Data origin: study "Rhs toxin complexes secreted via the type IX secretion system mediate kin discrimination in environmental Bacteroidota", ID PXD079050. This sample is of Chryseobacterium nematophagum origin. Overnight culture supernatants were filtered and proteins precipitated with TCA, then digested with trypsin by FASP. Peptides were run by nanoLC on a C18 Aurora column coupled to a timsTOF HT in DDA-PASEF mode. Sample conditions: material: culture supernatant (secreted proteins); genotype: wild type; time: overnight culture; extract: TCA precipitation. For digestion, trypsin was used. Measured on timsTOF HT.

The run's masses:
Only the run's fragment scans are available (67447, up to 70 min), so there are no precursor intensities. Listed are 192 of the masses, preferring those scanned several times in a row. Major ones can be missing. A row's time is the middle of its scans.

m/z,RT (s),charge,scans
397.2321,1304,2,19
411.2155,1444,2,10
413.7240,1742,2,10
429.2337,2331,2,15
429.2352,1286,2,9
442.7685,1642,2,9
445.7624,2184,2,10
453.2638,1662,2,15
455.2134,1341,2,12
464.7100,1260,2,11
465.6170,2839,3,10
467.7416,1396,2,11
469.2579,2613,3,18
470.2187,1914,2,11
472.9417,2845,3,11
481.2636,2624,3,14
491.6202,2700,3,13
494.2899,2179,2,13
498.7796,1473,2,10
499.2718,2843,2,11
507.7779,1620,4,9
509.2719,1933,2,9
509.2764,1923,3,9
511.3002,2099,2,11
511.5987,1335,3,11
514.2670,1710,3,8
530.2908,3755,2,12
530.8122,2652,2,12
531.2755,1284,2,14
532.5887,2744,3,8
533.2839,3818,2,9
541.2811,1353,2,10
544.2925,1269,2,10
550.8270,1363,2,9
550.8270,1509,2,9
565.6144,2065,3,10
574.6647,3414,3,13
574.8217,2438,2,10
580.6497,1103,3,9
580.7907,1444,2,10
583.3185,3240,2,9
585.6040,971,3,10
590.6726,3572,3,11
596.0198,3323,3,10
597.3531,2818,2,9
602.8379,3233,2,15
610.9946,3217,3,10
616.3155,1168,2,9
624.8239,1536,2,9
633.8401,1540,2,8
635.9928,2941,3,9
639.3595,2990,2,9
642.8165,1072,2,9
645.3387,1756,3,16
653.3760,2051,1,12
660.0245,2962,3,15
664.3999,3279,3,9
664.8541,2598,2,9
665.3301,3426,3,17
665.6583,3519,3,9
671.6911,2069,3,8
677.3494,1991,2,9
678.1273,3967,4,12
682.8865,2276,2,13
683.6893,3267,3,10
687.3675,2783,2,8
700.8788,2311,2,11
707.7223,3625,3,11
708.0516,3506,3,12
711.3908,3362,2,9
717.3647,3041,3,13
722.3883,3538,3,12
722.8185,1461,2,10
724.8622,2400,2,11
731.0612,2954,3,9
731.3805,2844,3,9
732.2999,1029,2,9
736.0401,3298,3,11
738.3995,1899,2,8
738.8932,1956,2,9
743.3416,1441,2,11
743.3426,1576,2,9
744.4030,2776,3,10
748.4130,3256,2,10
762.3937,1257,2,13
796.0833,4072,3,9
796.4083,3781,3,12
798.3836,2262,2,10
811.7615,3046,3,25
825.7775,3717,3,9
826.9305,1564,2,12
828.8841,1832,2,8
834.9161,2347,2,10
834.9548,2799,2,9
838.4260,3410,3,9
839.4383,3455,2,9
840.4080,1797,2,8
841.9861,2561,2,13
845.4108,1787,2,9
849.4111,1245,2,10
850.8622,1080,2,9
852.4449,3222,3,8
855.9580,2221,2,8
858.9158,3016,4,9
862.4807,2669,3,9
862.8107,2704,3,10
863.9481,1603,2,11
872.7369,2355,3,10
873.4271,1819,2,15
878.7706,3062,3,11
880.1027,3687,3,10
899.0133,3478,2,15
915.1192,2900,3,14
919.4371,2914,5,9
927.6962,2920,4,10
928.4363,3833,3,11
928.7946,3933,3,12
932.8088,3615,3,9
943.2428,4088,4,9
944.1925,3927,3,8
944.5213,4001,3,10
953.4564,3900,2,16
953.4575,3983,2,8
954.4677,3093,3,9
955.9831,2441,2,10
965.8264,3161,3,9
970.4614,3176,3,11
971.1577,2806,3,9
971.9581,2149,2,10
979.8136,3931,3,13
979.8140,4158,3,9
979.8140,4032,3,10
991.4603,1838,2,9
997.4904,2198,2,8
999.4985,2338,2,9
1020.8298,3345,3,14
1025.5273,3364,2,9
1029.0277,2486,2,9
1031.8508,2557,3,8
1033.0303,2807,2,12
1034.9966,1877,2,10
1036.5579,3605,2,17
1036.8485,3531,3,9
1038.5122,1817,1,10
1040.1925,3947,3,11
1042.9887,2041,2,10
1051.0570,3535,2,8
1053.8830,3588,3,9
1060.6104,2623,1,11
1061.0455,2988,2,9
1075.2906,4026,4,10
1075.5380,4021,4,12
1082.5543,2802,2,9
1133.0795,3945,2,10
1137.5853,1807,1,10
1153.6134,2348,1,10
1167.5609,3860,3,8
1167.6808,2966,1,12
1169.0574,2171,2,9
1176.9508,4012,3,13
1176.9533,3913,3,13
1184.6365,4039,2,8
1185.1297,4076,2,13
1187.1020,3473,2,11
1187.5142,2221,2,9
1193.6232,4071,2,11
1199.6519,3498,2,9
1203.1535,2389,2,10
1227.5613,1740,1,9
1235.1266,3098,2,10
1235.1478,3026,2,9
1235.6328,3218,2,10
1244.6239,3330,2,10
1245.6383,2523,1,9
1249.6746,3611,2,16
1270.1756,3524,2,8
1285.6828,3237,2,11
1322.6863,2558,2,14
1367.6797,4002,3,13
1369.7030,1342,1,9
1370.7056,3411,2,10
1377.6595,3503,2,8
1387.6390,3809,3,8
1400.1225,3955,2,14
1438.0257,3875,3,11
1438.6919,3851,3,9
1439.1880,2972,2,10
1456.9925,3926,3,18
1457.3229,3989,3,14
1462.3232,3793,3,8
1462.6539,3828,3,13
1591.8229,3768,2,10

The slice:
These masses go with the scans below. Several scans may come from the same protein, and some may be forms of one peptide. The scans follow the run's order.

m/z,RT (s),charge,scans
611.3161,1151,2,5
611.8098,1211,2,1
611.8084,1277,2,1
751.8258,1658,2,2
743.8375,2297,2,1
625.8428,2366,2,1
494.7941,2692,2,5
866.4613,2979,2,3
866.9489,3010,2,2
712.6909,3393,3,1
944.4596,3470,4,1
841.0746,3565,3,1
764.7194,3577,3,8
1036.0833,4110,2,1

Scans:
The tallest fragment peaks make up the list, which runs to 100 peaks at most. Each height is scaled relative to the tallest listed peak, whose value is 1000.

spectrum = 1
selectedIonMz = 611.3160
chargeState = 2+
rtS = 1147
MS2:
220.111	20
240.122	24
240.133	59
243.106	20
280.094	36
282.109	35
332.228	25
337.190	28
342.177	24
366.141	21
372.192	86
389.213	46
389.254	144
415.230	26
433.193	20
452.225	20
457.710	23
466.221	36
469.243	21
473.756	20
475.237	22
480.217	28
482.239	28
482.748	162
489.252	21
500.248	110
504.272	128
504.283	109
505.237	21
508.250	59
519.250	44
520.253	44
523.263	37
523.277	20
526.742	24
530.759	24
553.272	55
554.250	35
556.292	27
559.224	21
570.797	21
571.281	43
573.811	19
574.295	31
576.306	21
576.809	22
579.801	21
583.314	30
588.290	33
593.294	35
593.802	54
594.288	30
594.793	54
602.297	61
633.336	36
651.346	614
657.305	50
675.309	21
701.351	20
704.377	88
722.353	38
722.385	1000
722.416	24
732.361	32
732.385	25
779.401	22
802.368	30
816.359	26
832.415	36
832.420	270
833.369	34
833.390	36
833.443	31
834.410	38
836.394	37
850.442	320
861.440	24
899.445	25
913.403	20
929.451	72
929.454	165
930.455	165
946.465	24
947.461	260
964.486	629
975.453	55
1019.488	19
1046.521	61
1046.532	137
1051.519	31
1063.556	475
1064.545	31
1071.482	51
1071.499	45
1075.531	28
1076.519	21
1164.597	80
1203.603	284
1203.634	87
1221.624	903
Proposed sequence: GTVNQAFDGKGK (99%)
From: PorT family protein (D1632_01150, A0A3M7LHW3)
Identified fragments: {"b3-H2O": 240.133, "y3": 332.228, "VNQ internal": 342.177, "b4": 372.192, "y4": 389.254, "b5-H2O": 482.239, "y9^2+": 482.748, "b5": 500.248, "y5": 504.283, "y10-H2O^2+": 523.277, "b6-H2O": 553.272, "b6-NH3": 554.250, "b6": 571.281, "y11-NH3^2+": 574.295, "y6-H2O": 633.336, "y6": 651.346, "y7-H2O": 704.377, "y7": 722.385, "b8-NH3": 816.359, "y8-H2O": 832.420, "b8": 833.369, "y8": 850.442, "y9-H2O": 946.465, "y9-NH3": 947.461, "y9": 964.486, "y10-NH3": 1046.532, "y10": 1063.556, "b11": 1075.531, "y11": 1164.597, "p": 1221.624}

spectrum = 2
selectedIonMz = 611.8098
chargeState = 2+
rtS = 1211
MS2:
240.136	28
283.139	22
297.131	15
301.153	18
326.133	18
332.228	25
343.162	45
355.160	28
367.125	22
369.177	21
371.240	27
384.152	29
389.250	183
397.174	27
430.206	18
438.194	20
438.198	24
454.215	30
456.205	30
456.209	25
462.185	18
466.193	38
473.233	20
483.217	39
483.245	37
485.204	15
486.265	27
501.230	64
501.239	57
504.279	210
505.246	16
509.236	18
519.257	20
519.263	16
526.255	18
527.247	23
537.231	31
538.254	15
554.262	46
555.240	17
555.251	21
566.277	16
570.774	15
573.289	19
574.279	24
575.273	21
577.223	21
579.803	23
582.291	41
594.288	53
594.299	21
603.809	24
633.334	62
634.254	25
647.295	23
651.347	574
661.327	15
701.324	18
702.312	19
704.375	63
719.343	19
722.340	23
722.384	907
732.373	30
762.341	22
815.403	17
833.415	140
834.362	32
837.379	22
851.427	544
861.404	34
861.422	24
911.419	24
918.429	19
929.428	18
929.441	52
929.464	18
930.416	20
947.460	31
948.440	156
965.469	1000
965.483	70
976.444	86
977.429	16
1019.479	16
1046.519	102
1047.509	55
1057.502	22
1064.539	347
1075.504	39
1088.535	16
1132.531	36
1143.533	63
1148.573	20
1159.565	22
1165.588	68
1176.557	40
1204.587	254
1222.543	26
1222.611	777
Compared with scan 1, the neutral mass is about 0.99 Da heavier. The peaks in common include that scan's y3, y4, y5, y6 and y7. Moved by the same mass: that scan's b5 to 501.230, b8 to 834.362, y8 to 851.427, y9 to 965.469, y10 to 1064.539.
Proposed sequence: GTVNQ[Deamidated]AFDGKGK (99%)
From: PorT family protein (D1632_01150, A0A3M7LHW3)
Identified fragments: {"b3-H2O": 240.136, "DGK internal": 301.153, "y3": 332.228, "VNQ[Deamidated] internal": 343.162, "b4-NH3": 355.160, "y4-H2O": 371.240, "y4": 389.250, "a5": 473.233, "b5-H2O": 483.217, "y5-H2O": 486.265, "b5": 501.230, "b10-H2O^2+": 501.239, "y5": 504.279, "b6-H2O": 554.262, "b6-NH3": 555.240, "y6-H2O": 633.334, "y6": 651.347, "b7-H2O": 701.324, "b7-NH3": 702.312, "y7-H2O": 704.375, "b7": 719.343, "y7": 722.384, "y8-H2O": 833.415, "b8": 834.362, "y8": 851.427, "y9-H2O": 947.460, "y9-NH3": 948.440, "y9": 965.469, "b10": 1019.479, "y10-H2O": 1046.519, "y10-NH3": 1047.509, "y10": 1064.539, "y11": 1165.588, "p": 1222.611}

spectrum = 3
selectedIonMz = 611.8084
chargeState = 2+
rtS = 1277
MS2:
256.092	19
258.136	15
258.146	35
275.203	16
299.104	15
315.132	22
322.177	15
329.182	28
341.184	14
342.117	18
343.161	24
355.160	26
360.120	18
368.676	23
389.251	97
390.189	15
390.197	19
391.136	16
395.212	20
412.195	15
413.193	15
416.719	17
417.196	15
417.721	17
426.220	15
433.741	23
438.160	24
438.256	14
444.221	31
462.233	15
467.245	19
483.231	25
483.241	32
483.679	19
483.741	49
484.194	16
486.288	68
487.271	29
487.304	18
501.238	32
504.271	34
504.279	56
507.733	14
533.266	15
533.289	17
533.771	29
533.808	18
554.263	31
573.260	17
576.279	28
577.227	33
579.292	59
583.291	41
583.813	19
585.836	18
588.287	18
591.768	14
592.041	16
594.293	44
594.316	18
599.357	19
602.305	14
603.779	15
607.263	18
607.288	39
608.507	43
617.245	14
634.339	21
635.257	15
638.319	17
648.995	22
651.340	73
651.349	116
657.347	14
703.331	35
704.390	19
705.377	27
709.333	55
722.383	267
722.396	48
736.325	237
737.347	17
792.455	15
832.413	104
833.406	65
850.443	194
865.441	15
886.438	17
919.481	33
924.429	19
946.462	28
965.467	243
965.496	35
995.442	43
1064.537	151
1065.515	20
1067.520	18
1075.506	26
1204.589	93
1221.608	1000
The same precursor as scan 2. A modification may sit on another residue here, which would move the fragments between the two sites. The peaks in common include that scan's b5, y4, y5, y6, y7, y9 and y10.
Proposed sequence: GTVN[Deamidated]QAFDGKGK (98%)
From: PorT family protein (D1632_01150, A0A3M7LHW3)
Identified fragments: {"b3": 258.146, "N[Deamidated]QA internal": 315.132, "VN[Deamidated]Q internal": 343.161, "b4-H2O": 355.160, "y4": 389.251, "y8-H2O^2+": 416.719, "y9^2+": 483.241, "b5": 501.238, "y5": 504.279, "b6-H2O": 554.263, "y11^2+": 583.291, "y6": 651.349, "y7": 722.383, "y8-NH3": 833.406, "y8": 850.443, "y9": 965.467, "y10": 1064.537}

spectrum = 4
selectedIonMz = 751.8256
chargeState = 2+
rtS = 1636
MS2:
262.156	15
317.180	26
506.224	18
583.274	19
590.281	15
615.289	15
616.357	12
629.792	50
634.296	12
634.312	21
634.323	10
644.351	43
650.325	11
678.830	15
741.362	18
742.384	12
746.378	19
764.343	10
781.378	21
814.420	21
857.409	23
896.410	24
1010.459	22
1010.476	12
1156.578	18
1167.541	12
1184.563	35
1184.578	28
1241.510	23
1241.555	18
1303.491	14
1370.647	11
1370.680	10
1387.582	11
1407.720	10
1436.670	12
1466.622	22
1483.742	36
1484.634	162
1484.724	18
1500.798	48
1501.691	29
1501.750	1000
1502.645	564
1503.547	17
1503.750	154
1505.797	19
Proposed sequence: EDTFNDFKEN[Deamidated]SR (90%)
From: PorT family protein (D1632_01150, A0A3M7LHW3)
Identified fragments: {"y2": 262.156, "y4": 506.224, "y10^2+": 629.792, "y5": 634.312, "y6-NH3": 764.343, "y6": 781.378, "y7": 896.410, "y8": 1010.459, "b10": 1241.510, "y10-NH3": 1241.555, "p": 1502.645}

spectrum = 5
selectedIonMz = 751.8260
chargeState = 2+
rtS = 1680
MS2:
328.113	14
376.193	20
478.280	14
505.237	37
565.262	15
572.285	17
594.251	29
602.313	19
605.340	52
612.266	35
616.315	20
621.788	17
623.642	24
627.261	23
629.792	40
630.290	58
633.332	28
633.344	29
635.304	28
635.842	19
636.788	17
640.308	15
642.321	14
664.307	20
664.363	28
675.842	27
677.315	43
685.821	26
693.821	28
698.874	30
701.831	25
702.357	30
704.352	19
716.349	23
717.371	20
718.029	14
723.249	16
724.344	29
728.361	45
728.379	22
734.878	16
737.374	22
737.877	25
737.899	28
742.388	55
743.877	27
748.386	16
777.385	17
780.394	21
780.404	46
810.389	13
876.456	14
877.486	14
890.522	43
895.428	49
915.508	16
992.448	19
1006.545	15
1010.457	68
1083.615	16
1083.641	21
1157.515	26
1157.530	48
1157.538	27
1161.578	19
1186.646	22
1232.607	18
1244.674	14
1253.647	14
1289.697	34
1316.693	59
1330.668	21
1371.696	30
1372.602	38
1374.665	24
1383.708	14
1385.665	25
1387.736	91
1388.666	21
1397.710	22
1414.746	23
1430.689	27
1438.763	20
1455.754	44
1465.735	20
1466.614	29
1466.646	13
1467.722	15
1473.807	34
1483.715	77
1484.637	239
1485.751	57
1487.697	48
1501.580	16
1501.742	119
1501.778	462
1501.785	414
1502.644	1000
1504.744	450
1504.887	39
Proposed sequence: EDTFN[Deamidated]DFKENSR (90%)
From: PorT family protein (D1632_01150, A0A3M7LHW3)
Identified fragments: {"b3-H2O": 328.113, "y3": 376.193, "y4": 505.237, "y10^2+": 629.792, "y10^2+ 13C": 630.290, "y5": 633.332, "b6": 723.249, "y6": 780.404, "y7": 895.428, "y8-H2O": 992.448, "y8": 1010.457, "y9": 1157.515, "p": 1502.644}

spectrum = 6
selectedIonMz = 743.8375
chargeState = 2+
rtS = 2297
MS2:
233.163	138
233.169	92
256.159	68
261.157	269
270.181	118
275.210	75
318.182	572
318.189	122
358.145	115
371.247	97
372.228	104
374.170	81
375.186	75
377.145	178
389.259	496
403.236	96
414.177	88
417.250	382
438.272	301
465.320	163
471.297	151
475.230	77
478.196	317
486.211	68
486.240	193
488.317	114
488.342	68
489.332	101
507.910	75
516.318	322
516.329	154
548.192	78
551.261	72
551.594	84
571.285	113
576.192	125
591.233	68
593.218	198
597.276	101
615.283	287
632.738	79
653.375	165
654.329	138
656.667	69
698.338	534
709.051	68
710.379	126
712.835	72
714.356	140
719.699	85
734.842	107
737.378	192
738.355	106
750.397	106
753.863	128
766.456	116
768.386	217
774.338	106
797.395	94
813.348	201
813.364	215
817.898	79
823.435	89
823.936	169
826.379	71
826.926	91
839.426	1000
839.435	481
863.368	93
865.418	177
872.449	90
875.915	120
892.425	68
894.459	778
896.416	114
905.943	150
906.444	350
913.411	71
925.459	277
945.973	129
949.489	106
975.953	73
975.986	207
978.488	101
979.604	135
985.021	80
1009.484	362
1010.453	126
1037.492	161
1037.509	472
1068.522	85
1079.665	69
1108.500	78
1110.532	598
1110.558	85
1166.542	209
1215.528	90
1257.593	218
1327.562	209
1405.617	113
Proposed sequence: NDFTDPVSN[Deamidated]TTFK (90%)
From: PorT family protein (D1632_01150, A0A3M7LHW3)
Identified fragments: {"b3": 377.145, "b4": 478.196, "b5-NH3": 576.192, "b5": 593.218, "y6": 698.338, "p-H2O^2+": 734.842, "y7": 797.395, "y8": 894.459, "y9": 1009.484, "y10": 1110.532, "y11": 1257.593}

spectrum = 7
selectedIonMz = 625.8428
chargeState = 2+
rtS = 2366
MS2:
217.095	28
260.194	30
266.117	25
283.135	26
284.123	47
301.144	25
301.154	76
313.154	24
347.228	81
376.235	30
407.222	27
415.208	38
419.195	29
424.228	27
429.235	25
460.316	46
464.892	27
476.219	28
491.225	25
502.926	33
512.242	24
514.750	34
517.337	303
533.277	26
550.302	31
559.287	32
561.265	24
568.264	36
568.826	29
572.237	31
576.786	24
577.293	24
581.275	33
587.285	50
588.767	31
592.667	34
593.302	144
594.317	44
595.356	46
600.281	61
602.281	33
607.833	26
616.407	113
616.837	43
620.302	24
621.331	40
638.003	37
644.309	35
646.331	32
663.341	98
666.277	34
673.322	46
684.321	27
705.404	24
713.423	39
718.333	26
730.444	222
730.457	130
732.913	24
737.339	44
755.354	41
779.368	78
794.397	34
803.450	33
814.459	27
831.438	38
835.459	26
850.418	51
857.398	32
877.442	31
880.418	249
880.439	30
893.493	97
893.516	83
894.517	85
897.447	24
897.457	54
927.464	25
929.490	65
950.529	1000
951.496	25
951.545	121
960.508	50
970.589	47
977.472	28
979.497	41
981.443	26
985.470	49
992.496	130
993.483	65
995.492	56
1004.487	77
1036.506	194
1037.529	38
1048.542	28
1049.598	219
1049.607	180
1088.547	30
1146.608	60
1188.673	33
Proposed sequence: NSVGYNVGLSLK (99%)
From: PorT family protein (D1632_01150, A0A3M7LHW3)
Identified fragments: {"y2": 260.194, "b3-H2O": 283.135, "b3-NH3": 284.123, "b3": 301.154, "y3": 347.228, "y4": 460.316, "y5": 517.337, "y11^2+": 568.826, "y6": 616.407, "p-H2O^2+": 616.837, "y7-NH3": 713.423, "y7": 730.444, "y8": 893.516, "y8 13C": 894.517, "y9": 950.529, "y10": 1049.598}

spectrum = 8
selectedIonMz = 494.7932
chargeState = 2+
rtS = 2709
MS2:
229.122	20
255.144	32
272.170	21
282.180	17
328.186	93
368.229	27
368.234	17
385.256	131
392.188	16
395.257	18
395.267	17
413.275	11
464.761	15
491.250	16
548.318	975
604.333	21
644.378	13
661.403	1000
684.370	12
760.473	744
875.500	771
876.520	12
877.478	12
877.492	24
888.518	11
Proposed sequence: IDVPVLLGY (25%); else other (75%)
From: PorT family protein (D1632_01150, A0A3M7LHW3), if the peptide is right
Identified fragments: {"b2": 229.122, "y6": 661.403, "y7": 760.473, "y8": 875.500}

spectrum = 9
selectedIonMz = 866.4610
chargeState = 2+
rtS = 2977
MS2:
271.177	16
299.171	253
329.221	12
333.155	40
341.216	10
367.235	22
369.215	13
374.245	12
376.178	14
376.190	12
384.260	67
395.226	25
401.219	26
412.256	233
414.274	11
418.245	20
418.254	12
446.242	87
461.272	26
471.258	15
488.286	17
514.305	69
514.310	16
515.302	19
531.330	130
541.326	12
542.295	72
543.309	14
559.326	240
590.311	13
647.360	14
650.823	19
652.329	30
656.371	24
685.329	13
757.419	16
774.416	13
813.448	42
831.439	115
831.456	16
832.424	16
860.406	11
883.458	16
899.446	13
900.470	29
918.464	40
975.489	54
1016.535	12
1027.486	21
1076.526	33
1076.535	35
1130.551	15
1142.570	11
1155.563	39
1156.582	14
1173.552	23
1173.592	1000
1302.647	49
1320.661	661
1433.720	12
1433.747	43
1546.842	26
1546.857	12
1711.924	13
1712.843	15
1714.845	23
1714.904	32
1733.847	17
Proposed sequence: ANLIFPTGSPSWSNIK (99%)
From: PorT family protein (D1632_01150, A0A3M7LHW3)
Identified fragments: {"a3": 271.177, "b3": 299.171, "NLI internal": 341.216, "y3": 374.245, "a4": 384.260, "b4-NH3": 395.226, "b4": 412.256, "y4": 461.272, "NLIF internal": 488.286, "a5": 531.330, "b5-NH3": 542.295, "b5": 559.326, "y5": 647.360, "y12-NH3^2+": 652.329, "b6": 656.371, "PSWSNI internal": 685.329, "b7": 757.419, "y7": 831.439, "b9-H2O": 883.458, "y8-H2O": 900.470, "y8": 918.464, "y9": 975.489, "y10": 1076.535, "y11-H2O": 1155.563, "y11-NH3": 1156.582, "y11": 1173.592, "y12-H2O": 1302.647, "y12": 1320.661, "y13": 1433.747, "y14": 1546.842}

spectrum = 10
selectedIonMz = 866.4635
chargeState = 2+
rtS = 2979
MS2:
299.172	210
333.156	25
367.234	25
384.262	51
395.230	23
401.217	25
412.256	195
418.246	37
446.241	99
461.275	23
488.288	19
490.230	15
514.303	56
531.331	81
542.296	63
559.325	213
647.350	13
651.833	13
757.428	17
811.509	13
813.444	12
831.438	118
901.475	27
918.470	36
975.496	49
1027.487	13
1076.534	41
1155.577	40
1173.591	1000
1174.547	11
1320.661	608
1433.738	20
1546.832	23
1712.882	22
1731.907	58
Same precursor as scan 9 and at about the same time. Recurring here: that scan's y7, y8, y9, y10, y11, y12, y13 and y14.
Proposed sequence: ANLIFPTGSPSWSNIK (99%)
From: PorT family protein (D1632_01150, A0A3M7LHW3)
Identified fragments: {"b3": 299.172, "a4": 384.262, "b4-NH3": 395.230, "b4": 412.256, "y4": 461.275, "NLIF internal": 488.288, "a5": 531.331, "b5-NH3": 542.296, "b5": 559.325, "y5": 647.350, "y12-H2O^2+": 651.833, "b7": 757.428, "y7": 831.438, "b9": 901.475, "y8": 918.470, "y9": 975.496, "y10": 1076.534, "y11-H2O": 1155.577, "y11": 1173.591, "y12": 1320.661, "y13": 1433.738, "y14": 1546.832, "p": 1731.907}

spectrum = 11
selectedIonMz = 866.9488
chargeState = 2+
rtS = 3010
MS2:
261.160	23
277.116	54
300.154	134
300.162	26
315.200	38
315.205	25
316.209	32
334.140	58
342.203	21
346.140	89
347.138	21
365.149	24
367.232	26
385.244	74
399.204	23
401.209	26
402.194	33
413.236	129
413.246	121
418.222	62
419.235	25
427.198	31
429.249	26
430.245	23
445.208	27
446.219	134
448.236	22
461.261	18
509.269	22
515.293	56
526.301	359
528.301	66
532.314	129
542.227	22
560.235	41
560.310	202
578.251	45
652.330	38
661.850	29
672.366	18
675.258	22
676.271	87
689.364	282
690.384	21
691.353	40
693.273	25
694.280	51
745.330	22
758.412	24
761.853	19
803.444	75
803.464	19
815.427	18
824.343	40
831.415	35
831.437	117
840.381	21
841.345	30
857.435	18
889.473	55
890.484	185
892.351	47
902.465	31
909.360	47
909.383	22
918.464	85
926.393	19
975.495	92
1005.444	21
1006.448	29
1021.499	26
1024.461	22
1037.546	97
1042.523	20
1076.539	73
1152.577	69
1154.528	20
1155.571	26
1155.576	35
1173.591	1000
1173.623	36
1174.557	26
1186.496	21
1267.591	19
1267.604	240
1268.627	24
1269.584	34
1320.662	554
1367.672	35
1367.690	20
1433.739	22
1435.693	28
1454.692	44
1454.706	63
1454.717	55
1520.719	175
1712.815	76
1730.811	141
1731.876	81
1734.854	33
Against scan 10, the neutral mass is about 0.97 Da heavier. Shared peaks include that scan's y7, y8, y9, y10, y11, y12 and y13. Moved by the same mass: that scan's b4 to 413.236, b5 to 560.310, b7 to 758.412, b9 to 902.465.
Proposed sequence: AN[Deamidated]LIFPTGSPSWSNIK (85%); else other (15%)
From: PorT family protein (D1632_01150, A0A3M7LHW3)
Identified fragments: {"b3": 300.154, "N[Deamidated]LI internal": 342.203, "a4": 385.244, "b4": 413.236, "a5": 532.314, "b5": 560.310, "y12-NH3^2+": 652.330, "b7": 758.412, "b8": 815.427, "y7": 831.437, "b9": 902.465, "y8": 918.464, "y9": 975.495, "y10": 1076.539, "y11-H2O": 1155.576, "y11": 1173.591, "y12": 1320.662, "y13": 1433.739}

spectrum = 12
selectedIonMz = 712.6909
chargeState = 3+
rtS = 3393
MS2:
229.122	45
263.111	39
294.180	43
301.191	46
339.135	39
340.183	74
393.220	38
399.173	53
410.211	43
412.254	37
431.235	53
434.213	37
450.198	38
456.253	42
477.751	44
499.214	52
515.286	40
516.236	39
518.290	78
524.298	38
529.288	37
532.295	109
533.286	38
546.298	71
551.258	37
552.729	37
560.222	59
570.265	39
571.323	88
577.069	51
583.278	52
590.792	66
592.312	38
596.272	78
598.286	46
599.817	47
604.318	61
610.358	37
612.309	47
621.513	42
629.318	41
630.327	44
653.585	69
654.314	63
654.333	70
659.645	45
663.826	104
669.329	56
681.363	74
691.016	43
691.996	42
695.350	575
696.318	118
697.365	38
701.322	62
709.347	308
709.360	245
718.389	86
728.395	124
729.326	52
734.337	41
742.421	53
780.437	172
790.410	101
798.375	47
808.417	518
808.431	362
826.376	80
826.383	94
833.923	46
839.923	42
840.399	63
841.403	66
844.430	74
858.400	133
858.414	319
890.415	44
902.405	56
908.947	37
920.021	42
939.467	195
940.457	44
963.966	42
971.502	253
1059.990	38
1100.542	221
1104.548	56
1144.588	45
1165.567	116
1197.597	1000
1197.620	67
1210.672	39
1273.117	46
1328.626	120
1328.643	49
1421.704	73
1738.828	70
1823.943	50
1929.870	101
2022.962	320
Proposed sequence: LPTSFYVMPELYYTHFK (99%)
From: PorT family protein (D1632_01150, A0A3M7LHW3)
Identified fragments: {"y2": 294.180, "FYV internal": 410.211, "y3": 431.235, "y4": 532.295, "b5": 546.298, "y9-NH3^2+": 590.792, "PTSFY internal": 596.272, "a6": 681.363, "y5": 695.350, "b6": 709.360, "b7-H2O": 790.410, "b7": 808.417, "y6-H2O": 840.399, "y6-NH3": 841.403, "y6": 858.414, "b8": 939.467, "y7": 971.502, "y8": 1100.542, "b10": 1165.567, "y9": 1197.597, "y10": 1328.626, "y16": 2022.962}

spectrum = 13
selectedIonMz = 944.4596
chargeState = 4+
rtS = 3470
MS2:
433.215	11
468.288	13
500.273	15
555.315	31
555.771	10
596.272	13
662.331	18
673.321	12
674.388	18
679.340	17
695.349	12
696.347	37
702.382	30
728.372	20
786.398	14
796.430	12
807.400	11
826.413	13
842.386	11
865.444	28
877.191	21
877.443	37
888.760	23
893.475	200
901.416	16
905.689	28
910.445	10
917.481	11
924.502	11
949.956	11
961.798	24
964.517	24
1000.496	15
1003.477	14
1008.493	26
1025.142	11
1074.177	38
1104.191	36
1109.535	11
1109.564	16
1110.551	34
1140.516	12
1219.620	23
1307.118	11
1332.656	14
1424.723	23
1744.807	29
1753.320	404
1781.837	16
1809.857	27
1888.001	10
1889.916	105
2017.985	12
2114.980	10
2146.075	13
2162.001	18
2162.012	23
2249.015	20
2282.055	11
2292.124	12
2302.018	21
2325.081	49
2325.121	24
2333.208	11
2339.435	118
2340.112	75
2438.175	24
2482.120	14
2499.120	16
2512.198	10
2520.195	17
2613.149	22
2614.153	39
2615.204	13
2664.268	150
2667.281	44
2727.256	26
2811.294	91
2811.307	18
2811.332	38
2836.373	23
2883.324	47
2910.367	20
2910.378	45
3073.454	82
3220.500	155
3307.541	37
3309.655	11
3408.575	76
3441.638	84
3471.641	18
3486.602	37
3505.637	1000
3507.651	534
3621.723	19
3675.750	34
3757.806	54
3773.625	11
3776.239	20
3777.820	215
Proposed sequence: VGLPTSFYVM[Oxidation]PELYYTHFKNDFTDPVSNTTFK (99%)
From: PorT family protein (D1632_01150, A0A3M7LHW3)
Identified fragments: {"b5": 468.288, "b6": 555.315, "PTSFY internal": 596.272, "a7": 674.388, "y6-H2O": 679.340, "b7": 702.382, "y7": 796.430, "y14^2+": 807.400, "b8": 865.444, "y22^3+": 888.760, "y8": 893.475, "b9": 964.517, "y9": 1008.493, "y25^3+": 1025.142, "y26^3+": 1074.177, "y10": 1109.535, "y22^2+": 1332.656, "y29-NH3^2+": 1744.807, "y29^2+": 1753.320, "y30^2+": 1809.857, "b18": 2162.012, "y19": 2325.081, "y20": 2438.175, "y22": 2664.268, "y23": 2811.294, "y24": 2910.367, "y25": 3073.454, "y26": 3220.500, "y27": 3307.541, "y28": 3408.575, "y29-CH4SO": 3441.638, "y29": 3505.637, "y31": 3675.750}

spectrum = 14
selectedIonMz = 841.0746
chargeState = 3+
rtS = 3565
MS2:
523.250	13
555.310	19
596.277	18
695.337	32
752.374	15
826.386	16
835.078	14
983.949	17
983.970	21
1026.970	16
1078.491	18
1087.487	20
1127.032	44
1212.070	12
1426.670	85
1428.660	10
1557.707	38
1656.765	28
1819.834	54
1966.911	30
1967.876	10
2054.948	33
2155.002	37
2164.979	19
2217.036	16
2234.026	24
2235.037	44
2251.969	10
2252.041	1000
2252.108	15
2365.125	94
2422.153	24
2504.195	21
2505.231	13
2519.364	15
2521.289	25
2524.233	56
Against scan 13, this peptide measures about 1253.61 Da lighter. Shared peaks include that scan's b6. Shifted by that mass: that scan's y23 to 1557.707 (y12 here), y24 to 1656.765 (y13 here), y25 to 1819.834 (y14 here), y26 to 1966.911 (y15 here), y28 to 2155.002 (y17 here).
Proposed sequence: VGLPTSFYVMPELYYTHFKND (99%)
From: PorT family protein (D1632_01150, A0A3M7LHW3)
Identified fragments: {"y4": 523.250, "b6": 555.310, "PTSFYV internal": 695.337, "p-H2O^3+": 835.078, "y15^2+": 983.949, "y8": 1087.487, "y11": 1426.670, "y12": 1557.707, "y13": 1656.765, "y14": 1819.834, "y15": 1966.911, "y17": 2155.002, "y18-H2O": 2234.026, "y18-NH3": 2235.037, "y18": 2252.041, "y19": 2365.125, "y20": 2422.153}

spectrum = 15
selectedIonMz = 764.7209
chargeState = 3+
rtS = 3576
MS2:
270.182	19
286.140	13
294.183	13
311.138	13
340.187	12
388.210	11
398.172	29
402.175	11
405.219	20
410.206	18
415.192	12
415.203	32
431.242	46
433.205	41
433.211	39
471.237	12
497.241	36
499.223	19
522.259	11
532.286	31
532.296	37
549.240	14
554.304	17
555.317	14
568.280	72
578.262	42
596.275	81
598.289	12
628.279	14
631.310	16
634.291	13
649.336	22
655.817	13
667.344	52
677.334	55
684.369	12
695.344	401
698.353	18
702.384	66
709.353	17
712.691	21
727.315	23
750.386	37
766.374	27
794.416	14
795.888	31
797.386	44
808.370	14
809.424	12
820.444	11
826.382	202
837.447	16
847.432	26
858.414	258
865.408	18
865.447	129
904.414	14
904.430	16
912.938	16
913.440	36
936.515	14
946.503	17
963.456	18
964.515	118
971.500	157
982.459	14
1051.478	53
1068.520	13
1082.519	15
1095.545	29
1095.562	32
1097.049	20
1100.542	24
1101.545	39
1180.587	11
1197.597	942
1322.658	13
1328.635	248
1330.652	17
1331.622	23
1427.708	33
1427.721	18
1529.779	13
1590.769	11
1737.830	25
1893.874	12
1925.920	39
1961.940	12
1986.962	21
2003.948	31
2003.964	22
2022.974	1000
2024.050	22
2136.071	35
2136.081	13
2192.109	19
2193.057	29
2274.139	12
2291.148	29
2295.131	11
Relative to scan 12, the neutral mass is about 156.09 Da heavier. The peaks in common include that scan's y4, y5, y6, y7, y8, y9, y10 and y16. Shifted by that mass: that scan's b5 to 702.384 (b7 here), b6 to 865.447 (b8 here), b7 to 964.515 (b9 here), b8 to 1095.562 (b10 here).
Proposed sequence: VGLPTSFYVMPELYYTHFK (99%)
From: PorT family protein (D1632_01150, A0A3M7LHW3)
Identified fragments: {"b3": 270.182, "PTS internal": 286.140, "y2": 294.183, "FY internal": 311.138, "PEL internal": 340.187, "SFY internal": 398.172, "YTH internal": 402.175, "FYV internal": 410.206, "y3": 431.242, "PTSF internal": 433.211, "SFYV internal": 497.241, "TSFY internal": 499.223, "y4": 532.286, "b6": 555.317, "PTSFY internal": 596.275, "y10-H2O^2+": 655.817, "y5-H2O": 677.334, "b7-H2O": 684.369, "y5": 695.344, "b7": 702.384, "y17^3+": 712.691, "y12^2+": 795.888, "a8": 837.447, "b8-H2O": 847.432, "y6": 858.414, "b8": 865.447, "y14-NH3^2+": 904.430, "y14^2+": 912.938, "a9": 936.515, "b9-H2O": 946.503, "y15^2+": 963.456, "b9": 964.515, "y7": 971.500, "y17^2+": 1068.520, "y8-H2O": 1082.519, "b10": 1095.562, "y18^2+": 1097.049, "y8": 1100.542, "y9": 1197.597, "y10": 1328.635, "y11": 1427.708, "y12": 1590.769, "y13": 1737.830, "y15": 1925.920, "y16": 2022.974, "y17": 2136.071, "y18": 2193.057}

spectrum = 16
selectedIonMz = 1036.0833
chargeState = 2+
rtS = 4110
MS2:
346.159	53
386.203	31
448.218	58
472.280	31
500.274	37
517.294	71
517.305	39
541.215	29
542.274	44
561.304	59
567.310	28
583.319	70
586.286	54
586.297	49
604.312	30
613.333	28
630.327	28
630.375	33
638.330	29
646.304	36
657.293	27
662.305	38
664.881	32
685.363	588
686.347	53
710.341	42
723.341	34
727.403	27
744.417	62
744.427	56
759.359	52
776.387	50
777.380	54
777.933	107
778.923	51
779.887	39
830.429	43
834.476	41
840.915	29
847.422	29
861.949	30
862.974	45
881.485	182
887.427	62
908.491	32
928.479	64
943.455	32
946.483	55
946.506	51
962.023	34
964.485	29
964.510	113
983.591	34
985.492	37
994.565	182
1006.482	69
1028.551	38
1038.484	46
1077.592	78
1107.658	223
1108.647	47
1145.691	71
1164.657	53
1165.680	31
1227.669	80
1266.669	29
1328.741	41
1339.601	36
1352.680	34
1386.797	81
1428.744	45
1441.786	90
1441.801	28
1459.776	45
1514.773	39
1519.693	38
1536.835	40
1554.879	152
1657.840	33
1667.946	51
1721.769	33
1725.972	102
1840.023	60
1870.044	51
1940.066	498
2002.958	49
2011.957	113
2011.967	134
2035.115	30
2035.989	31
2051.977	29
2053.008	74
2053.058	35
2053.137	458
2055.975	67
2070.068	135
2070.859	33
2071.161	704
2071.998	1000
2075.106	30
Proposed sequence: SNRIDVPVLLGYNLLGNTL (99%)
From: PorT family protein (D1632_01150, A0A3M7LHW3)
Identified fragments: {"y4-H2O": 386.203, "LGYN internal": 448.218, "y5-NH3": 500.274, "y5": 517.294, "b5": 586.297, "y6": 630.375, "b6": 685.363, "y7-NH3": 727.403, "y7": 744.427, "b14^2+": 777.933, "b15^2+": 834.476, "b16^2+": 862.974, "b8": 881.485, "y9-H2O": 946.506, "b18-NH3^2+": 962.023, "y9": 964.510, "b9": 994.565, "y10": 1077.592, "b10": 1107.658, "b11": 1164.657, "y13": 1386.797, "b13": 1441.786, "b14-H2O": 1536.835, "b14": 1554.879, "b15": 1667.946, "y17": 1870.044, "b18": 1940.066, "p": 2071.161}

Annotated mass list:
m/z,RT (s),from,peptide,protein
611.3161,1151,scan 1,GTVNQAFDGKGK,PorT family protein (A0A3M7LHW3)
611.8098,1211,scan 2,GTVNQ[Deamidated]AFDGKGK,PorT family protein (A0A3M7LHW3)
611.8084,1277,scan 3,GTVN[Deamidated]QAFDGKGK,PorT family protein (A0A3M7LHW3)
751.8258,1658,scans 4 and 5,EDTFN[Deamidated]DFKENSR,PorT family protein (A0A3M7LHW3)
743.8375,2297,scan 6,NDFTDPVSN[Deamidated]TTFK,PorT family protein (A0A3M7LHW3)
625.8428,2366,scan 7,NSVGYNVGLSLK,PorT family protein (A0A3M7LHW3)
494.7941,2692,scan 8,IDVPVLLGY (only a guess),"PorT family protein (A0A3M7LHW3), if the peptide is right"
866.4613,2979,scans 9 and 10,ANLIFPTGSPSWSNIK,PorT family protein (A0A3M7LHW3)
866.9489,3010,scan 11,AN[Deamidated]LIFPTGSPSWSNIK,PorT family protein (A0A3M7LHW3)
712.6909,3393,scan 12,LPTSFYVMPELYYTHFK,PorT family protein (A0A3M7LHW3)
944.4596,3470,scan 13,VGLPTSFYVM[Oxidation]PELYYTHFKNDFTDPVSNTTFK,PorT family protein (A0A3M7LHW3)
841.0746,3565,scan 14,VGLPTSFYVMPELYYTHFKND,PorT family protein (A0A3M7LHW3)
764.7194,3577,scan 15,VGLPTSFYVMPELYYTHFK,PorT family protein (A0A3M7LHW3)
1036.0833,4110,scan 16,SNRIDVPVLLGYNLLGNTL,PorT family protein (A0A3M7LHW3)

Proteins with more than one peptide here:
- Scans 1, 2, 3, 4, 5, 6, 7, 9, 10, 11, 12, 13, 14, 15 and 16: 10 peptides of PorT family protein (D1632_01150, A0A3M7LHW3). These scans cover residues 26-97, 100-118 and 133-144 of its 205 residues. Scan 8 may belong here too.